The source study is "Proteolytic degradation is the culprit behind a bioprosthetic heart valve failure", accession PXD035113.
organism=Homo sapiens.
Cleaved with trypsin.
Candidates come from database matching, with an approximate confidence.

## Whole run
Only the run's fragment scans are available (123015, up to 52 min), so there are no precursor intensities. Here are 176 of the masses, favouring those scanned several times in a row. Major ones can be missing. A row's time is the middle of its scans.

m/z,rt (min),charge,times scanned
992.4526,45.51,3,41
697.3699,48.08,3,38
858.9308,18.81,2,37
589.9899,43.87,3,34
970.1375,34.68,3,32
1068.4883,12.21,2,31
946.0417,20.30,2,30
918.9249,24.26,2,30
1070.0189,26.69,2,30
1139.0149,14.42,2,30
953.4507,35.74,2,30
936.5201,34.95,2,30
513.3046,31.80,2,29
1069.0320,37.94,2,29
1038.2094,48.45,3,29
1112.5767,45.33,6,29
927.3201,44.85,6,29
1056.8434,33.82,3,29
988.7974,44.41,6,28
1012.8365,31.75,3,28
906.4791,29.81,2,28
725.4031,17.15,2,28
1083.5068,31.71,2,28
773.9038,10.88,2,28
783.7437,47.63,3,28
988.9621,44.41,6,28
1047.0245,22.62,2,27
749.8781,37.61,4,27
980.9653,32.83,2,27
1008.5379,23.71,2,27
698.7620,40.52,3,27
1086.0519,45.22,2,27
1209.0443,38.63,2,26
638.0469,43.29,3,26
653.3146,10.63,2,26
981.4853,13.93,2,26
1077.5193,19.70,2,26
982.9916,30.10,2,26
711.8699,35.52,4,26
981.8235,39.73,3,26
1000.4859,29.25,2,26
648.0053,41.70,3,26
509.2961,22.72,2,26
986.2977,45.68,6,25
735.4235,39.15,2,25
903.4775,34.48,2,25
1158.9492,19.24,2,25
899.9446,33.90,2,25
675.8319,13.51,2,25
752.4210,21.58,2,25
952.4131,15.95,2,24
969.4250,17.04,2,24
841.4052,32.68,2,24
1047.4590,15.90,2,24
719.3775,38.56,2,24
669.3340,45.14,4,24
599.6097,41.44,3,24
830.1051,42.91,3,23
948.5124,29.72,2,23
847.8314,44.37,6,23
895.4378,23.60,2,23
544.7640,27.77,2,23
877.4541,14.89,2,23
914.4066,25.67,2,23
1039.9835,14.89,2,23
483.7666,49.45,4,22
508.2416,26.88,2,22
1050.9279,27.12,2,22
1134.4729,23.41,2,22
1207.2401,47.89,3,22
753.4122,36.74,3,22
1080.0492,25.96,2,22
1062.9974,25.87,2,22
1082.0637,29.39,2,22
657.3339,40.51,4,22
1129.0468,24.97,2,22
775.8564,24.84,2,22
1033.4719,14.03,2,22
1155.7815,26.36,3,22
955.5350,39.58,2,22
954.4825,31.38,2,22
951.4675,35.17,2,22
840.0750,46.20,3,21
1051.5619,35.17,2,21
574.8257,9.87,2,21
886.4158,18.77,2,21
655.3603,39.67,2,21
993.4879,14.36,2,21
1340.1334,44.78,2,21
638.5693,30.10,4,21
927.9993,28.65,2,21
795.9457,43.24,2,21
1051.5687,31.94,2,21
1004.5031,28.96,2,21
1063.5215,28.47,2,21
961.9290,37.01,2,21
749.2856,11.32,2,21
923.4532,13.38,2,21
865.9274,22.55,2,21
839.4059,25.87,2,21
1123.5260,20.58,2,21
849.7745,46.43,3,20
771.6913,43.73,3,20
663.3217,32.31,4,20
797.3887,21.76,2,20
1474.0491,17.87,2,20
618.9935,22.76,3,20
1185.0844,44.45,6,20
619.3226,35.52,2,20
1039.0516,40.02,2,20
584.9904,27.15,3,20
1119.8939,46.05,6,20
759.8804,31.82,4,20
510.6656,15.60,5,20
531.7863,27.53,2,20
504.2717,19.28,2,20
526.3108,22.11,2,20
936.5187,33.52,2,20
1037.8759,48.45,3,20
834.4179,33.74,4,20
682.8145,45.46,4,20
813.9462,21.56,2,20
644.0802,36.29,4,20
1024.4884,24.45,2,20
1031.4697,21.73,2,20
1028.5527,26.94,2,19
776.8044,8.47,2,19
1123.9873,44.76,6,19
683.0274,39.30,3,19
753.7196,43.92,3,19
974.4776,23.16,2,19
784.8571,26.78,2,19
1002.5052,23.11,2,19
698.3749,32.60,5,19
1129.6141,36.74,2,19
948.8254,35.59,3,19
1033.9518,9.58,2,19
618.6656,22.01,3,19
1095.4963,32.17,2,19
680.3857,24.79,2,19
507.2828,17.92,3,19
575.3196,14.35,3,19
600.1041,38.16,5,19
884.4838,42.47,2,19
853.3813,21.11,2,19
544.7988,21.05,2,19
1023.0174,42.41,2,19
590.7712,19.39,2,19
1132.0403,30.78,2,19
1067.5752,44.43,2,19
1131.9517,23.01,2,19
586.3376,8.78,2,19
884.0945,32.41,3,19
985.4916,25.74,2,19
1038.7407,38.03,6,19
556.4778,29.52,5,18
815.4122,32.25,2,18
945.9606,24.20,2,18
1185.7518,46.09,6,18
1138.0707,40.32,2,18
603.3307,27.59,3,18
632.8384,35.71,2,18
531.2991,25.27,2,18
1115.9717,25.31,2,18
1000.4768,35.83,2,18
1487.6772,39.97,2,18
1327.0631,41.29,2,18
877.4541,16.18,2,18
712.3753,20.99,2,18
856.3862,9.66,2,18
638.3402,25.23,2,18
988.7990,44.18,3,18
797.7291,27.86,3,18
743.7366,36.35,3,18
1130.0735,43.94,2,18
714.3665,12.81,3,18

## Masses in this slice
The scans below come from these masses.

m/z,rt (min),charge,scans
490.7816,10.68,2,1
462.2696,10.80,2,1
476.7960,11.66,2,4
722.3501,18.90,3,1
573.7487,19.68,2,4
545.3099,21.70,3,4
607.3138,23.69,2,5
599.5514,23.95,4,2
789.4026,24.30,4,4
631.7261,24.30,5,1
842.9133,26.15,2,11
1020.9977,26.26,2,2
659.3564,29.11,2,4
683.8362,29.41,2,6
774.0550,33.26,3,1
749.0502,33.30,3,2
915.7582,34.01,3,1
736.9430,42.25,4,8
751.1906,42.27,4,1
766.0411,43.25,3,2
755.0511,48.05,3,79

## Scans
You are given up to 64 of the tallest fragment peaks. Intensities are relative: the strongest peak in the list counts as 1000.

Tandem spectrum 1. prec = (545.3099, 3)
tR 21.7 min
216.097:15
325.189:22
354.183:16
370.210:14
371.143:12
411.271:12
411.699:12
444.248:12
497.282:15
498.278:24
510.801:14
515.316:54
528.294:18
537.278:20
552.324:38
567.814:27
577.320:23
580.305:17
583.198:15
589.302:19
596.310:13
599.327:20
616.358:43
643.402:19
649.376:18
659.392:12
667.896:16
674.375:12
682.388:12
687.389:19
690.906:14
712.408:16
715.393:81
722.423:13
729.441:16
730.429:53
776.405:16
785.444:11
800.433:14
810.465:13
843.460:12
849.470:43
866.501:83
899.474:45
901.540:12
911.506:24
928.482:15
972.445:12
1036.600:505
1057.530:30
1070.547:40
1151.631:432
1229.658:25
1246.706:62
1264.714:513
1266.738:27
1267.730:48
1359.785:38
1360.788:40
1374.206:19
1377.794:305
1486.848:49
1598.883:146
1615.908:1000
Proposed sequence: QQILDGLHLTSRPR
Reliability: near certain, 99%
Peak identities: 616.358 is y(5), 729.441 is y(6), 866.501 is y(7), 1036.600 is y(9), 1151.631 is y(10), 1264.714 is y(11), 1377.794 is y(12), 370.210 is b(3), 498.278 is y(4)-NH3, 599.327 is y(5)-NH3, 712.408 is y(6)-NH3, 849.470 is y(7)-NH3, 567.814 is y(10)-NH3++, 1246.706 is y(11)-H2O, 1359.785 is y(12)-H2O, 1360.788 is y(12)-NH3, 580.305 is b(5)-H2O, 444.248 is b(8)-H2O++

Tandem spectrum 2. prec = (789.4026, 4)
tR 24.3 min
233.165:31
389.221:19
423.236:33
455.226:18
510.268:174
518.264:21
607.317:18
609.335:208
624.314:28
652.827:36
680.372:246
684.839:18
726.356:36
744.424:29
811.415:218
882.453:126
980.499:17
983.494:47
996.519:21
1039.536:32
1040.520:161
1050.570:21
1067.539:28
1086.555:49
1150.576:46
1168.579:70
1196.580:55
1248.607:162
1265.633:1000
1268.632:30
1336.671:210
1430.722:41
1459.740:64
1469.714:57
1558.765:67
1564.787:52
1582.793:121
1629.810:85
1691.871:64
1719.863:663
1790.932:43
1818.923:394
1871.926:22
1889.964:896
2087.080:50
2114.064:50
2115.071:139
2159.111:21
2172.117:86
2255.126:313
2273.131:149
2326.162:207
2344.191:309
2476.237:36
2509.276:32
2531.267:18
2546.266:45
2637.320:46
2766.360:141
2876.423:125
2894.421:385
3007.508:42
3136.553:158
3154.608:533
Proposed sequence: FLQEQGHRAEATTLHVAPQGTAMAVSTFR
Reliability: near certain, 99%
Peak identities: 423.236 is y(3), 510.268 is y(4), 609.335 is y(5), 680.372 is y(6), 811.415 is y(7), 882.453 is y(8), 983.494 is y(9), 1040.520 is y(10), 1168.579 is y(11), 1265.633 is y(12), 1336.671 is y(13), 2159.111 is y(21), 2509.276 is y(24), 2637.320 is y(25), 2766.360 is y(26), 2894.421 is y(27), 3007.508 is y(28), 389.221 is b(3), 518.264 is b(4), 1067.539 is b(9), 1196.580 is b(10), 684.839 is b(12)++, 1469.714 is b(13), 1582.793 is b(14), 1719.863 is b(15), 1818.923 is b(16), 1889.964 is b(17), 2115.071 is b(19), 2172.117 is b(20), 1086.555 is b(20)++, 2273.131 is b(21), 2344.191 is b(22), 2546.266 is b(24), 1150.576 is y(11)-H2O, 1248.607 is y(12)-NH3, 624.314 is y(12)-H2O++, 2876.423 is y(27)-H2O, 726.356 is b(13)-H2O++, 1564.787 is b(14)-H2O, 2255.126 is b(21)-H2O, 2326.162 is b(22)-H2O, 233.165 is a(2), 1691.871 is a(15), 1790.932 is a(16), 2087.080 is a(19), 3154.608 is p, 455.226 is int PQGTA

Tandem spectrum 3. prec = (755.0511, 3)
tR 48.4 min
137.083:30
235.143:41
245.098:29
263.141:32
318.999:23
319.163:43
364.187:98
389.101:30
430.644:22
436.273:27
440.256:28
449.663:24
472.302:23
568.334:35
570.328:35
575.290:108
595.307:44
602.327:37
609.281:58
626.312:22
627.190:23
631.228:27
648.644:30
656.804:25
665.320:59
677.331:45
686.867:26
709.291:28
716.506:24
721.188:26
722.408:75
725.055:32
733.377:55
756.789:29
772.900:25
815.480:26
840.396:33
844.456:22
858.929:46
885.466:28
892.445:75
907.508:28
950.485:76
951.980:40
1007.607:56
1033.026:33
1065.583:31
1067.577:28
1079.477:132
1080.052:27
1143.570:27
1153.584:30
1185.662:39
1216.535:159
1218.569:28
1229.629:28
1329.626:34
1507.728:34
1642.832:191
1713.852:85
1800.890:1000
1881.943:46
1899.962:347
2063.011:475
Proposed sequence: SLYVSATVILHSGSDMVQAER
Reliability: near certain, 99%
Peak identities: 602.327 is y(5), 733.377 is y(6), 1079.477 is y(10), 1216.535 is y(11), 1329.626 is y(12), 665.320 is y(12)++, 1642.832 is y(15), 1713.852 is y(16), 1800.890 is y(17), 1899.962 is y(18), 950.485 is y(18)++, 2063.011 is y(19), 364.187 is b(3), 656.804 is y(12)-NH3++, 892.445 is y(17)-NH3++, 1881.943 is y(18)-H2O, 1080.052 is y(20)-NH3++, 235.143 is int YV-CO, 263.141 is int YV

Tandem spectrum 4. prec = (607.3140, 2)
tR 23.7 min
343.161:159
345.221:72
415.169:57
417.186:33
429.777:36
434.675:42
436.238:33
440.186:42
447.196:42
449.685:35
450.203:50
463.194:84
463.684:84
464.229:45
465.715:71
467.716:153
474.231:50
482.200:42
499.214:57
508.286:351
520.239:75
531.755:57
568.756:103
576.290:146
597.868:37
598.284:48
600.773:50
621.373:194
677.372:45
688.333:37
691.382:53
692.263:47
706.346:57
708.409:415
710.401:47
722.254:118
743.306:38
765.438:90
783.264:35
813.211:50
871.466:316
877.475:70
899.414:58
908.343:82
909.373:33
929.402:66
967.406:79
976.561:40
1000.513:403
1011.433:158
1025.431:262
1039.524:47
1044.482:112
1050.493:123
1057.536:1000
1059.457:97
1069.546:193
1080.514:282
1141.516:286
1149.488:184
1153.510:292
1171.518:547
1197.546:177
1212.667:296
Proposed sequence: (+57.02)-VGEYSLYIGR
Reliability: very likely, 85%
Peak identities: 345.221 is y(3), 508.286 is y(4), 621.373 is y(5), 708.409 is y(6), 871.466 is y(7), 436.238 is y(7)++, 1000.513 is y(8), 1057.536 is y(9), 343.161 is b(3), 706.346 is b(6), 1039.524 is b(9), 691.382 is y(6)-NH3, 688.333 is b(6)-H2O

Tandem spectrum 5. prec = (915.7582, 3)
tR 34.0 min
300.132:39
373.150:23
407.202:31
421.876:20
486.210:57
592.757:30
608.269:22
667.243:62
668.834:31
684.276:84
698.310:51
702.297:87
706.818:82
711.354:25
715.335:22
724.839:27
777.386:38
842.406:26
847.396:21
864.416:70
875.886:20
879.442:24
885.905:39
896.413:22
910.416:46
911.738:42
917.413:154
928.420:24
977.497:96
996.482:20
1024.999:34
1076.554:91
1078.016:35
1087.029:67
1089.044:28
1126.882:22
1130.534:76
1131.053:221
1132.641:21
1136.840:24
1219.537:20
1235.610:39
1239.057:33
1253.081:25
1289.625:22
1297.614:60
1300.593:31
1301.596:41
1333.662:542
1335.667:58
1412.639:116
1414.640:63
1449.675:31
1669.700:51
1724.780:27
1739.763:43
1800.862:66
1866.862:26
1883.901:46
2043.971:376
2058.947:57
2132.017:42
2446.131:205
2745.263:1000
Proposed sequence: NGQWSEPPKC(+57.02)LDPC(+57.02)VISQEIMEK
Reliability: near certain, 99%
Peak identities: 407.202 is y(3), 777.386 is y(6), 864.416 is y(7), 977.497 is y(8), 1076.554 is y(9), 1333.662 is y(11), 724.839 is y(12)++, 2043.971 is y(17), 1087.029 is y(18)++, 1130.534 is y(19)++, 2446.131 is y(20), 300.132 is b(3), 486.210 is b(4), 702.297 is b(6), 592.757 is b(10)++, 1297.614 is b(11), 1412.639 is b(12), 706.818 is b(12)++, 1669.700 is b(14), 847.396 is y(7)-NH3, 1078.016 is y(18)-H2O++, 684.276 is b(6)-H2O, 698.310 is b(12)-NH3++, 875.886 is b(15)-H2O++, 2745.263 is p, 711.354 is int PPKC(+57.02)LD

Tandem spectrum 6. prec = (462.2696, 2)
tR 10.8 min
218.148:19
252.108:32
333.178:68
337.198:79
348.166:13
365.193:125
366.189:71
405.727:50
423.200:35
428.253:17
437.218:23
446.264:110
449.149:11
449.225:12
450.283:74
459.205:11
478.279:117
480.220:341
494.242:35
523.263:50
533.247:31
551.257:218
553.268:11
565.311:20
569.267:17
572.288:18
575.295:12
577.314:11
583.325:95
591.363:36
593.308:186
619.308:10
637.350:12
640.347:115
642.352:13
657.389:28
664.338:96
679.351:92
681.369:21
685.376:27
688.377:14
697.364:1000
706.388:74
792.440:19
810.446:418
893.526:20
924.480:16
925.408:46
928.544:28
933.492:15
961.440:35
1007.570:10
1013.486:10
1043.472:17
Proposed sequence: ILGGHLDAK
Reliability: near certain, 99%
Peak identities: 218.148 is y(2), 333.178 is y(3), 446.264 is y(4), 583.325 is y(5), 640.347 is y(6), 697.364 is y(7), 810.446 is y(8), 405.727 is y(8)++, 478.279 is b(5), 591.363 is b(6), 706.388 is b(7), 428.253 is y(4)-H2O, 565.311 is y(5)-H2O, 679.351 is y(7)-H2O, 792.440 is y(8)-H2O, 688.377 is b(7)-H2O, 450.283 is a(5), 252.108 is int GGH, 365.193 is int LGGH, 423.200 is int GHLD, 437.218 is int HLDA

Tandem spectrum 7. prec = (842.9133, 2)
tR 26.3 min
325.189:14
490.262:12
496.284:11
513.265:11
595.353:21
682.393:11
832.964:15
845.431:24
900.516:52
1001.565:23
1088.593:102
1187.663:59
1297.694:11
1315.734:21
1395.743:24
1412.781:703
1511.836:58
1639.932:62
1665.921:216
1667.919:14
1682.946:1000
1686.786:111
Proposed sequence: no reliable match

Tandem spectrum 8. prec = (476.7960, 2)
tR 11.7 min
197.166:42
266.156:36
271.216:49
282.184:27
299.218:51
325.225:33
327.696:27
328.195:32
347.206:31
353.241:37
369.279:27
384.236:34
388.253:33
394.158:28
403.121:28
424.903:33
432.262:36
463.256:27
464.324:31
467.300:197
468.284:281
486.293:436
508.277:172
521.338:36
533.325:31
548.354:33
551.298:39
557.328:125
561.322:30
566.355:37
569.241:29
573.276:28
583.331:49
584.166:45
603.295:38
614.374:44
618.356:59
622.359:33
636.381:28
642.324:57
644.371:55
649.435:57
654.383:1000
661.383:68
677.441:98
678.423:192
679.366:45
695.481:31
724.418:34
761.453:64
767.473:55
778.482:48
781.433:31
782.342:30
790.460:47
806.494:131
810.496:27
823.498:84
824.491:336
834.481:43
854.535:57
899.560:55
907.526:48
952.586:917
Proposed sequence: KGLPAPIEK
Reliability: near certain, 99%
Peak identities: 486.293 is y(4), 557.328 is y(5), 654.383 is y(6), 327.696 is y(6)++, 767.473 is y(7), 384.236 is y(7)++, 824.491 is y(8), 467.300 is b(5), 677.441 is b(7), 636.381 is y(6)-H2O, 282.184 is b(3)-NH3, 271.216 is a(3), 468.284 is p-NH3++, 952.586 is p, 508.277 is int PAPIE

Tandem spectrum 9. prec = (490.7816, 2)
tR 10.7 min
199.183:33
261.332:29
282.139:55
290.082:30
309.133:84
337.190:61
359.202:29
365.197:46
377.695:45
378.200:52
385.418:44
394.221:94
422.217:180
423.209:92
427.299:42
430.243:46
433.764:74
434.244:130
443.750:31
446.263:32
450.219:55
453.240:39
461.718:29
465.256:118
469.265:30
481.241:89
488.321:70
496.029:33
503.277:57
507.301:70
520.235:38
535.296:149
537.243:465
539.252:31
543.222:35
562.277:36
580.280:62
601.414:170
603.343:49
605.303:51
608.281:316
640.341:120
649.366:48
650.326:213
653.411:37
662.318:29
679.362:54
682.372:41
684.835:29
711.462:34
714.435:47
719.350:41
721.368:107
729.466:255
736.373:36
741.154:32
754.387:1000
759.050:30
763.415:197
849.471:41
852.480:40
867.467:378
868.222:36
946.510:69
Compared with scan 6, this peptide measures about 57.02 Da heavier. Recurring here: that scan's y(4). Moved by the same mass: scan 6's b(5) to 535.296, b(7) to 763.415, y(5) to 640.341, y(7) to 754.387, y(8) to 867.467.
Proposed sequence: ILGGH(+57.02)LDAK
Reliability: toss-up, 60%
Peak identities: 446.263 is y(4), 640.341 is y(5), 754.387 is y(7), 377.695 is y(7)++, 867.467 is y(8), 434.244 is y(8)++, 535.296 is b(5), 763.415 is b(7), 679.362 is y(6)-H2O, 736.373 is y(7)-H2O, 849.471 is y(8)-H2O, 199.183 is a(2), 507.301 is a(5), 309.133 is int GGH(+57.02), 422.217 is int LGGH(+57.02)

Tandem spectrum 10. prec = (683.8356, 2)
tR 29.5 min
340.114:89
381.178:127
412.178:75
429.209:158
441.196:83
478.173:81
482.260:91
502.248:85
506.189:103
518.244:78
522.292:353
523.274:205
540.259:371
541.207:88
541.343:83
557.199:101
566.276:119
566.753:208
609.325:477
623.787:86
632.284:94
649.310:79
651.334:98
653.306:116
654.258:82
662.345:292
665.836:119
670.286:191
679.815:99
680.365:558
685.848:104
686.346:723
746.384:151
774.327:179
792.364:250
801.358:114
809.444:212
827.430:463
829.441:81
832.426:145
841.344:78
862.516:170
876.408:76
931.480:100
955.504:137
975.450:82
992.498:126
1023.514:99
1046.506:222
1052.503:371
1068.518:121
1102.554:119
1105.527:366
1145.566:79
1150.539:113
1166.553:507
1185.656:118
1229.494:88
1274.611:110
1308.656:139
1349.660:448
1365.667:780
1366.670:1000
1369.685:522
Proposed sequence: SLNNQ(-17.03)FASFIDK
Reliability: toss-up, 40%
Other possibilities: SLNN(-17.03)QFASFIDK [long shot, 30%]
Peak identities for the first candidate: 522.292 is y(4), 609.325 is y(5), 680.365 is y(6), 827.430 is y(7), 1052.503 is y(9), 1166.553 is y(10), 429.209 is b(4), 1105.527 is b(10), 662.345 is y(6)-H2O, 518.244 is y(9)-NH3++, 412.178 is b(4)-NH3, 670.286 is b(6)-NH3, 1366.670 is p

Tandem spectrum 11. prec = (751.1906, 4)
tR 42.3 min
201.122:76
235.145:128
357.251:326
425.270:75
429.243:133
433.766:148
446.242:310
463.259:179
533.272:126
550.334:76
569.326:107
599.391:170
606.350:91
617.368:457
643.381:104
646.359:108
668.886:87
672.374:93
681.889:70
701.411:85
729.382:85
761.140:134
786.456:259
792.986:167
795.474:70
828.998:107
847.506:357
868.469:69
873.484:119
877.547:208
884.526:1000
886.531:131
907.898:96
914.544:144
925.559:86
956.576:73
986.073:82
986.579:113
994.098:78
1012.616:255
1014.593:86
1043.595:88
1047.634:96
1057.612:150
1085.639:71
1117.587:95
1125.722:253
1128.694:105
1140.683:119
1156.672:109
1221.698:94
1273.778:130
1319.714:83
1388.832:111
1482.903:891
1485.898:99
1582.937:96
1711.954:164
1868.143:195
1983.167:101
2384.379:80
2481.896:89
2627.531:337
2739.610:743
Proposed sequence: YVLSPYK(+57.02)LNLVATPLFLKPGIPYPIK
Reliability: long shot, 30%
Other possibilities: (+57.02)-YVLSPYKLNLVATPLFLKPGIPYPIK [long shot, 10%]
Peak identities for the first candidate: 357.251 is y(3), 617.368 is y(5), 884.526 is y(8), 1012.616 is y(9), 1125.722 is y(10), 1482.903 is y(13), 877.547 is y(16)++, 1047.634 is y(19)++, 2739.610 is y(24), 463.259 is b(4), 925.559 is y(17)-NH3++, 446.242 is b(7)-NH3++, 1117.587 is b(9)-H2O, 1711.954 is b(15)-H2O, 986.579 is b(17)-H2O++, 2627.531 is b(23)-H2O, 235.145 is a(2), 201.122 is int LS, 533.272 is int SPYK(+57.02), 599.391 is int PLFLK, 786.456 is int PYK(+57.02)LNL

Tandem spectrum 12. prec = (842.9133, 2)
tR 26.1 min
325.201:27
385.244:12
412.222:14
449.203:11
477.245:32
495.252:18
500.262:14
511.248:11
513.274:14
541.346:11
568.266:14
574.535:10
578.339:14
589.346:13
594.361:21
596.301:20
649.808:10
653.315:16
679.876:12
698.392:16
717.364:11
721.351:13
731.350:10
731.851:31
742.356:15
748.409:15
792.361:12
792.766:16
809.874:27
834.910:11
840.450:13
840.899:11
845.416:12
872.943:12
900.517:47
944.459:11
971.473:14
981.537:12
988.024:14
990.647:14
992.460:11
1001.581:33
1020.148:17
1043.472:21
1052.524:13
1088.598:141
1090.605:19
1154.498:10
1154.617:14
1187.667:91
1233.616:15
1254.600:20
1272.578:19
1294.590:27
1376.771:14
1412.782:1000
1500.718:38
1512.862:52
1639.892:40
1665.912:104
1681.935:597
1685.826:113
Proposed sequence: LAN(+0.98)LTQGEDQYYLR
Reliability: toss-up, 45%
Peak identities: 1043.472 is y(8), 1272.578 is y(10), 1500.718 is y(12), 1154.498 is y(9)-NH3, 1254.600 is y(10)-H2O

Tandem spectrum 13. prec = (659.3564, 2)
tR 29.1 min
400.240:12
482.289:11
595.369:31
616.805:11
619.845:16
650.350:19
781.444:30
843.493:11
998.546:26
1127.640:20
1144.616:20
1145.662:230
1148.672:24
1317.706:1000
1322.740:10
Proposed sequence: GDFSLWLRPAR
Reliability: toss-up, 60%
Peak identities: 1145.662 is y(9), 482.289 is y(4)-NH3, 595.369 is y(5)-NH3, 781.444 is y(6)-NH3, 1127.640 is y(9)-H2O, 650.350 is p-H2O++, 1317.706 is p

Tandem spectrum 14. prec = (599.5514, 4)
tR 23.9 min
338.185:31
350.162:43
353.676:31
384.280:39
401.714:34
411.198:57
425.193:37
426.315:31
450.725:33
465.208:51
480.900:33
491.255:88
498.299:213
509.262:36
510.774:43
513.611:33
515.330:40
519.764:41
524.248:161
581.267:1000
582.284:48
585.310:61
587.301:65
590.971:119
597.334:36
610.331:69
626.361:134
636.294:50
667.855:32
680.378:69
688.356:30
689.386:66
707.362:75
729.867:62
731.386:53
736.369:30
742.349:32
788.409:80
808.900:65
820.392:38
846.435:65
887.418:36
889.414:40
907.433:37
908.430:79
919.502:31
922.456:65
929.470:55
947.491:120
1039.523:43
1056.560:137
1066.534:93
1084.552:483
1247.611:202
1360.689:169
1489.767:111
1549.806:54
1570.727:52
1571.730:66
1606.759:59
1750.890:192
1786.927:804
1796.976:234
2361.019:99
Proposed sequence: RLIDQYGTHYLQSGS(-18.01)LGGEYR
Reliability: likely, 75%
Other possibilities: RLIDQYGTHYLQS(-18.01)GSLGGEYR [long shot, 10%]
Peak identities for the first candidate: 338.185 is y(2), 524.248 is y(4), 581.267 is y(5), 820.392 is y(8), 907.433 is y(9), 1606.759 is y(15), 498.299 is b(4), 626.361 is b(5), 846.435 is b(7), 947.491 is b(8), 1084.552 is b(9), 1247.611 is b(10), 1360.689 is b(11), 788.409 is b(13)++, 889.414 is y(9)-H2O, 929.470 is b(8)-H2O, 1066.534 is b(9)-H2O, 736.369 is b(12)-NH3++, 919.502 is a(8), 1056.560 is a(9)

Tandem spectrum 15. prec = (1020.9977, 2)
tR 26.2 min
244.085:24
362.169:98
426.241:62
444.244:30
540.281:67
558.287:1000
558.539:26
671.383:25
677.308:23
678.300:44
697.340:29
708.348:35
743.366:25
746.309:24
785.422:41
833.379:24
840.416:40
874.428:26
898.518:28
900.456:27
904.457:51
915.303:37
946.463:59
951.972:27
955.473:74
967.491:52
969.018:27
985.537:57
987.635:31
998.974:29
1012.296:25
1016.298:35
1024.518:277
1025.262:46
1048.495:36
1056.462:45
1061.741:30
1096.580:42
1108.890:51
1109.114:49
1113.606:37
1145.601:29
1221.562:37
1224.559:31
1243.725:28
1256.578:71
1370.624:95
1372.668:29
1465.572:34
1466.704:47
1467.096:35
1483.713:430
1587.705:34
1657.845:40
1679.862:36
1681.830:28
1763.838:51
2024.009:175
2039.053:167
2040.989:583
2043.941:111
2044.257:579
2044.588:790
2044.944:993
Proposed sequence: EKFSDASYQSINIPVTQN
Reliability: very likely, 90%
Peak identities: 362.169 is y(3), 558.287 is y(5), 671.383 is y(6), 785.422 is y(7), 985.537 is y(9), 1113.606 is y(10), 678.300 is b(6), 1056.462 is b(9), 1256.578 is b(11), 1370.624 is b(12), 1483.713 is b(13), 840.416 is b(15)++, 540.281 is y(5)-H2O, 1096.580 is y(10)-NH3, 677.308 is b(12)-NH3++, 1466.704 is b(13)-NH3, 1763.838 is b(16)-NH3, 946.463 is b(17)-NH3++, 2040.989 is p

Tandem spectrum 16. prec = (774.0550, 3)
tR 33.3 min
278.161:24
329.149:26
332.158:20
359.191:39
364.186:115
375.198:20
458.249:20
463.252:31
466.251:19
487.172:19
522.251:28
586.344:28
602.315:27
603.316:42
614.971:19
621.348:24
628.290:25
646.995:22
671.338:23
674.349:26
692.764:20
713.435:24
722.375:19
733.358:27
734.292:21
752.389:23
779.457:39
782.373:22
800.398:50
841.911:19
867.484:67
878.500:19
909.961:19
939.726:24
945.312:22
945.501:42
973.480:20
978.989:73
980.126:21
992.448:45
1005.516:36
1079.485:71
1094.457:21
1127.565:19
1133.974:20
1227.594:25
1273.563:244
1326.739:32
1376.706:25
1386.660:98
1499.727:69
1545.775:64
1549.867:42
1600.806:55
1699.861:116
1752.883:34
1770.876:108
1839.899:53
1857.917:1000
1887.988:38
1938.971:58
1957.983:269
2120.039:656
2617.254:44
Compared with scan 3, the neutral mass is about 57.01 Da heavier. Recurring here: scan 3's b(3), y(5) and y(10). Moved by the same mass: scan 3's y(11) to 1273.563, y(12) to 1386.660, y(15) to 1699.861, y(16) to 1770.876, y(17) to 1857.917.
Proposed sequence: SLYVSATVILH(+57.02)SGSDMVQAER
Reliability: very likely, 90%
Peak identities: 375.198 is y(3), 602.315 is y(5), 733.358 is y(6), 992.448 is y(9), 1079.485 is y(10), 1273.563 is y(11), 1386.660 is y(12), 1499.727 is y(13), 1699.861 is y(15), 1770.876 is y(16), 1857.917 is y(17), 978.989 is y(18)++, 2120.039 is y(19), 364.186 is b(3), 463.252 is b(4), 722.375 is b(7), 621.348 is b(11)++, 973.480 is b(18)++, 628.290 is y(11)-H2O++, 841.911 is y(15)-NH3++, 1752.883 is y(16)-H2O, 1839.899 is y(17)-H2O, 1938.971 is y(18)-H2O, 603.316 is b(6)-H2O, 359.191 is int VSAT

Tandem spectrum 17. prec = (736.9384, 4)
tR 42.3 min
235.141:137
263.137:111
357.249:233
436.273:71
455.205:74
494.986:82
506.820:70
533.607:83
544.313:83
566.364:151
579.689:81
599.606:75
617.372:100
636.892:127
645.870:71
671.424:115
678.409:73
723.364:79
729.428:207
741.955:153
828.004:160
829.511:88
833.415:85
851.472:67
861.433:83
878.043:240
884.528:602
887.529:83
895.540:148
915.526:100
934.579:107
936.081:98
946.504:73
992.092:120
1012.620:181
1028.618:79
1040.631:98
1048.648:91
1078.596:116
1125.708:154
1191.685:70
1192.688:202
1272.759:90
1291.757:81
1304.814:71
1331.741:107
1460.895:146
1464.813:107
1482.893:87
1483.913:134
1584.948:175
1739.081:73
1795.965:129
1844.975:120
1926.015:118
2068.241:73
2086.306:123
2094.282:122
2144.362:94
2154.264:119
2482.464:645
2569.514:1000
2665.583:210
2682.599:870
Proposed sequence: YVLSPYKLNLVATPLFLKPGIPYPIK
Reliability: near certain, 99%
Peak identities: 357.249 is y(3), 617.372 is y(5), 884.528 is y(8), 1012.620 is y(9), 506.820 is y(9)++, 1125.708 is y(10), 1272.759 is y(11), 636.892 is y(11)++, 1482.893 is y(13), 741.955 is y(13)++, 828.004 is y(15)++, 2094.282 is y(19), 2482.464 is y(22), 2569.514 is y(23), 2682.599 is y(24), 263.137 is b(2), 723.364 is b(6), 851.472 is b(7), 1078.596 is b(9), 1191.685 is b(10), 645.870 is b(11)++, 2665.583 is y(24)-NH3, 235.141 is a(2), 729.428 is int PYKLNL

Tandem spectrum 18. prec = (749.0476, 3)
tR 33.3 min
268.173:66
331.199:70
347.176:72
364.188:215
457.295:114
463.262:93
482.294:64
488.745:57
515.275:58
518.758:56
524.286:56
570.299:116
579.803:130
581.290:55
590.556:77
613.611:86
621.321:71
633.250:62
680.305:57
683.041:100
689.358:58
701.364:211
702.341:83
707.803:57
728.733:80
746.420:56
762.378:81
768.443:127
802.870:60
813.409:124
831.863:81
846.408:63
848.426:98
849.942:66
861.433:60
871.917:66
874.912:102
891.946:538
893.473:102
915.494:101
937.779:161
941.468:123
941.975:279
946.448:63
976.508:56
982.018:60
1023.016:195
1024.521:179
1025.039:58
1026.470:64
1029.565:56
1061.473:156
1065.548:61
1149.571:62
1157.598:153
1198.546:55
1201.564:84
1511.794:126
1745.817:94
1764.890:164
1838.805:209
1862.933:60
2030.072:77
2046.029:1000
Proposed sequence: SLYVSATVILHS(-18.01)GSDMVQAER
Reliability: long shot, 10%
Other possibilities: SLYVSATVILHSGS(-18.01)DMVQAER [long shot, 10%]; SLYVSATVILHSGSD(-18.01)MVQAER [long shot, 10%]; SLYVSATVILHSGSDMVQAE(-18.01)R [long shot, 10%]
Peak identities for the first candidate: 1061.473 is y(10), 1198.546 is y(11), 762.378 is y(14)++, 848.426 is y(16)++, 891.946 is y(17)++, 941.468 is y(18)++, 1023.016 is y(19)++, 364.188 is b(3), 463.262 is b(4), 621.321 is b(6), 1764.890 is y(17)-H2O, 813.409 is b(16)-H2O++

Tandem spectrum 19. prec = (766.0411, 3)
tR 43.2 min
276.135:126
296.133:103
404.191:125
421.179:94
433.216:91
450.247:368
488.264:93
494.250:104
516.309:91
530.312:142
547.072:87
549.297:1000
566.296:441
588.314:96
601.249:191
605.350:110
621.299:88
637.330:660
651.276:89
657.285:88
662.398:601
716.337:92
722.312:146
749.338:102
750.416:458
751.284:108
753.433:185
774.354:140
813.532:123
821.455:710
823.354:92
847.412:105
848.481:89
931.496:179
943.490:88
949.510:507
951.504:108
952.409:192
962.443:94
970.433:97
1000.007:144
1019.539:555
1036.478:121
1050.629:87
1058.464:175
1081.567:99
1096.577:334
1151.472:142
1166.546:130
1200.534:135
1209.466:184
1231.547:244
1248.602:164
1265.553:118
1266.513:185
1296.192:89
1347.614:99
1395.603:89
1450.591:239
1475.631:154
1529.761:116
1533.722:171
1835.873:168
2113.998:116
Proposed sequence: GGYGSTQATFMVFQALAQYQK
Reliability: near certain, 99%
Peak identities: 566.296 is y(4), 637.330 is y(5), 750.416 is y(6), 821.455 is y(7), 949.510 is y(8), 1096.577 is y(9), 651.276 is b(7), 722.312 is b(8), 823.354 is b(9), 970.433 is b(10), 1200.534 is b(12), 1347.614 is b(13), 952.409 is b(10)-H2O

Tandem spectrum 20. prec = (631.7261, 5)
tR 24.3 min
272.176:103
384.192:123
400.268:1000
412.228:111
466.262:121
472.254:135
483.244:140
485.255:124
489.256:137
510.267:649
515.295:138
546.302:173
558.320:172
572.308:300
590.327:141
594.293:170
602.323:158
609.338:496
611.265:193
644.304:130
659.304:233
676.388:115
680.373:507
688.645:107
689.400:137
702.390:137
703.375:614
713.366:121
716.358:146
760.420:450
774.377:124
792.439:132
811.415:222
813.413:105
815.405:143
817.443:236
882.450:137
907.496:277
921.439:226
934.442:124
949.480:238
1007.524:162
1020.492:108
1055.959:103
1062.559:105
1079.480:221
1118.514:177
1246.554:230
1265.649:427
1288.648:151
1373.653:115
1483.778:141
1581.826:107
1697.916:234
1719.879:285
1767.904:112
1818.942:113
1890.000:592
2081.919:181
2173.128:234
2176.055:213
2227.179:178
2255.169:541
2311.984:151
Same neutral mass as scan 2, at another charge and at about the same time. Shared peaks include scan 2's b(15), b(16), y(4), y(5), y(6), y(7), y(8) and y(12).
Proposed sequence: FLQEQGHRAEATTLHVAPQGTAMAVSTFR
Reliability: very likely, 90%
Peak identities: 510.267 is y(4), 609.338 is y(5), 680.373 is y(6), 811.415 is y(7), 882.450 is y(8), 1265.649 is y(12), 1719.879 is b(15), 1818.942 is b(16), 483.244 is y(9)-H2O++, 2255.169 is b(21)-H2O, 384.192 is int PQGT

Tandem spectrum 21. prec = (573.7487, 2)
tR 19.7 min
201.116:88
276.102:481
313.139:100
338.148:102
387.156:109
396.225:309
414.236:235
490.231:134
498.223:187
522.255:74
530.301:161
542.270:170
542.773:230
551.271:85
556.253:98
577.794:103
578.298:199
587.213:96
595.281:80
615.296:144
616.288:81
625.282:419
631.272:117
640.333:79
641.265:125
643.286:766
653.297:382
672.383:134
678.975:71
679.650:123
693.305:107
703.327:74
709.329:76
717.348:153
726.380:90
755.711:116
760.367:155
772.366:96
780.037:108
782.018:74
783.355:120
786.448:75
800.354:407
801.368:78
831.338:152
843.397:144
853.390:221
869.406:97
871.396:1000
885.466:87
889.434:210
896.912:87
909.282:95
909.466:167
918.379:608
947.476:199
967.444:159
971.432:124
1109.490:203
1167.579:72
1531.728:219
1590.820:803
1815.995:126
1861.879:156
Proposed sequence: DLSEAHFAPC(+57.02)
Reliability: near certain, 99%
Peak identities: 276.102 is y(2), 631.272 is y(5), 831.338 is y(7), 918.379 is y(8), 653.297 is b(6), 800.354 is b(7), 871.396 is b(8), 498.223 is b(5)-H2O, 853.390 is b(8)-H2O, 772.366 is a(7), 843.397 is a(8), 338.148 is int EAH

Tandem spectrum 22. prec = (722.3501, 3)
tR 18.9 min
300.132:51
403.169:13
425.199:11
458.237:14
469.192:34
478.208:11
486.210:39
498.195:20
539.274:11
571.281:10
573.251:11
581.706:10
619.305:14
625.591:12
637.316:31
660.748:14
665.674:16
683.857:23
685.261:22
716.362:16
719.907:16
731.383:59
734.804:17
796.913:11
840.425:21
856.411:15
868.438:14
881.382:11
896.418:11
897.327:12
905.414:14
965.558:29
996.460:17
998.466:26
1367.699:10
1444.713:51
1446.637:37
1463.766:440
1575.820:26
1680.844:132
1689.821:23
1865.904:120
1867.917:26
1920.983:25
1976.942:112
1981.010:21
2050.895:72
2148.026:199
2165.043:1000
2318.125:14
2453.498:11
Proposed sequence: NGQWSEPPKC(+57.02)LHPC(+57.02)VISR
Reliability: very likely, 90%
Peak identities: 731.383 is y(6), 868.438 is y(7), 571.281 is y(9)++, 683.857 is y(11)++, 1463.766 is y(12), 796.913 is y(13)++, 840.425 is y(14)++, 1865.904 is y(15), 300.132 is b(3), 486.210 is b(4), 573.251 is b(5), 1976.942 is y(16)-NH3, 469.192 is b(4)-NH3, 685.261 is b(6)-NH3, 2165.043 is p, 539.274 is int KC(+57.02)LH

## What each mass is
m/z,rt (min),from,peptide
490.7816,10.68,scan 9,ILGGH(+57.02)LDAK (uncertain)
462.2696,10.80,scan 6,ILGGHLDAK
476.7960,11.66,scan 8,KGLPAPIEK
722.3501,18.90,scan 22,NGQWSEPPKC(+57.02)LHPC(+57.02)VISR
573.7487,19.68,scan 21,DLSEAHFAPC(+57.02)
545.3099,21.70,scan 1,QQILDGLHLTSRPR
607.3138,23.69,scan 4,(+57.02)-VGEYSLYIGR
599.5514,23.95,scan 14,RLIDQYGTHYLQSGS(-18.01)LGGEYR (site uncertain)
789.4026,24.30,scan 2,FLQEQGHRAEATTLHVAPQGTAMAVSTFR
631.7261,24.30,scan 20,FLQEQGHRAEATTLHVAPQGTAMAVSTFR
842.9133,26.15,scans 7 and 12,LAN(+0.98)LTQGEDQYYLR (only a guess)
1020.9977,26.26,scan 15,EKFSDASYQSINIPVTQN
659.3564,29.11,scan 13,GDFSLWLRPAR (uncertain)
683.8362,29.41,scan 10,SLNNQ(-17.03)FASFIDK (only a guess)
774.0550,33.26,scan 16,SLYVSATVILH(+57.02)SGSDMVQAER
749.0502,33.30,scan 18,SLYVSATVILHS(-18.01)GSDMVQAER (only a guess)
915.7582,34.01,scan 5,NGQWSEPPKC(+57.02)LDPC(+57.02)VISQEIMEK
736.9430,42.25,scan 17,YVLSPYKLNLVATPLFLKPGIPYPIK
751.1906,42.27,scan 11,YVLSPYK(+57.02)LNLVATPLFLKPGIPYPIK (only a guess)
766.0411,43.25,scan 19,GGYGSTQATFMVFQALAQYQK
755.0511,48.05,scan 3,SLYVSATVILHSGSDMVQAER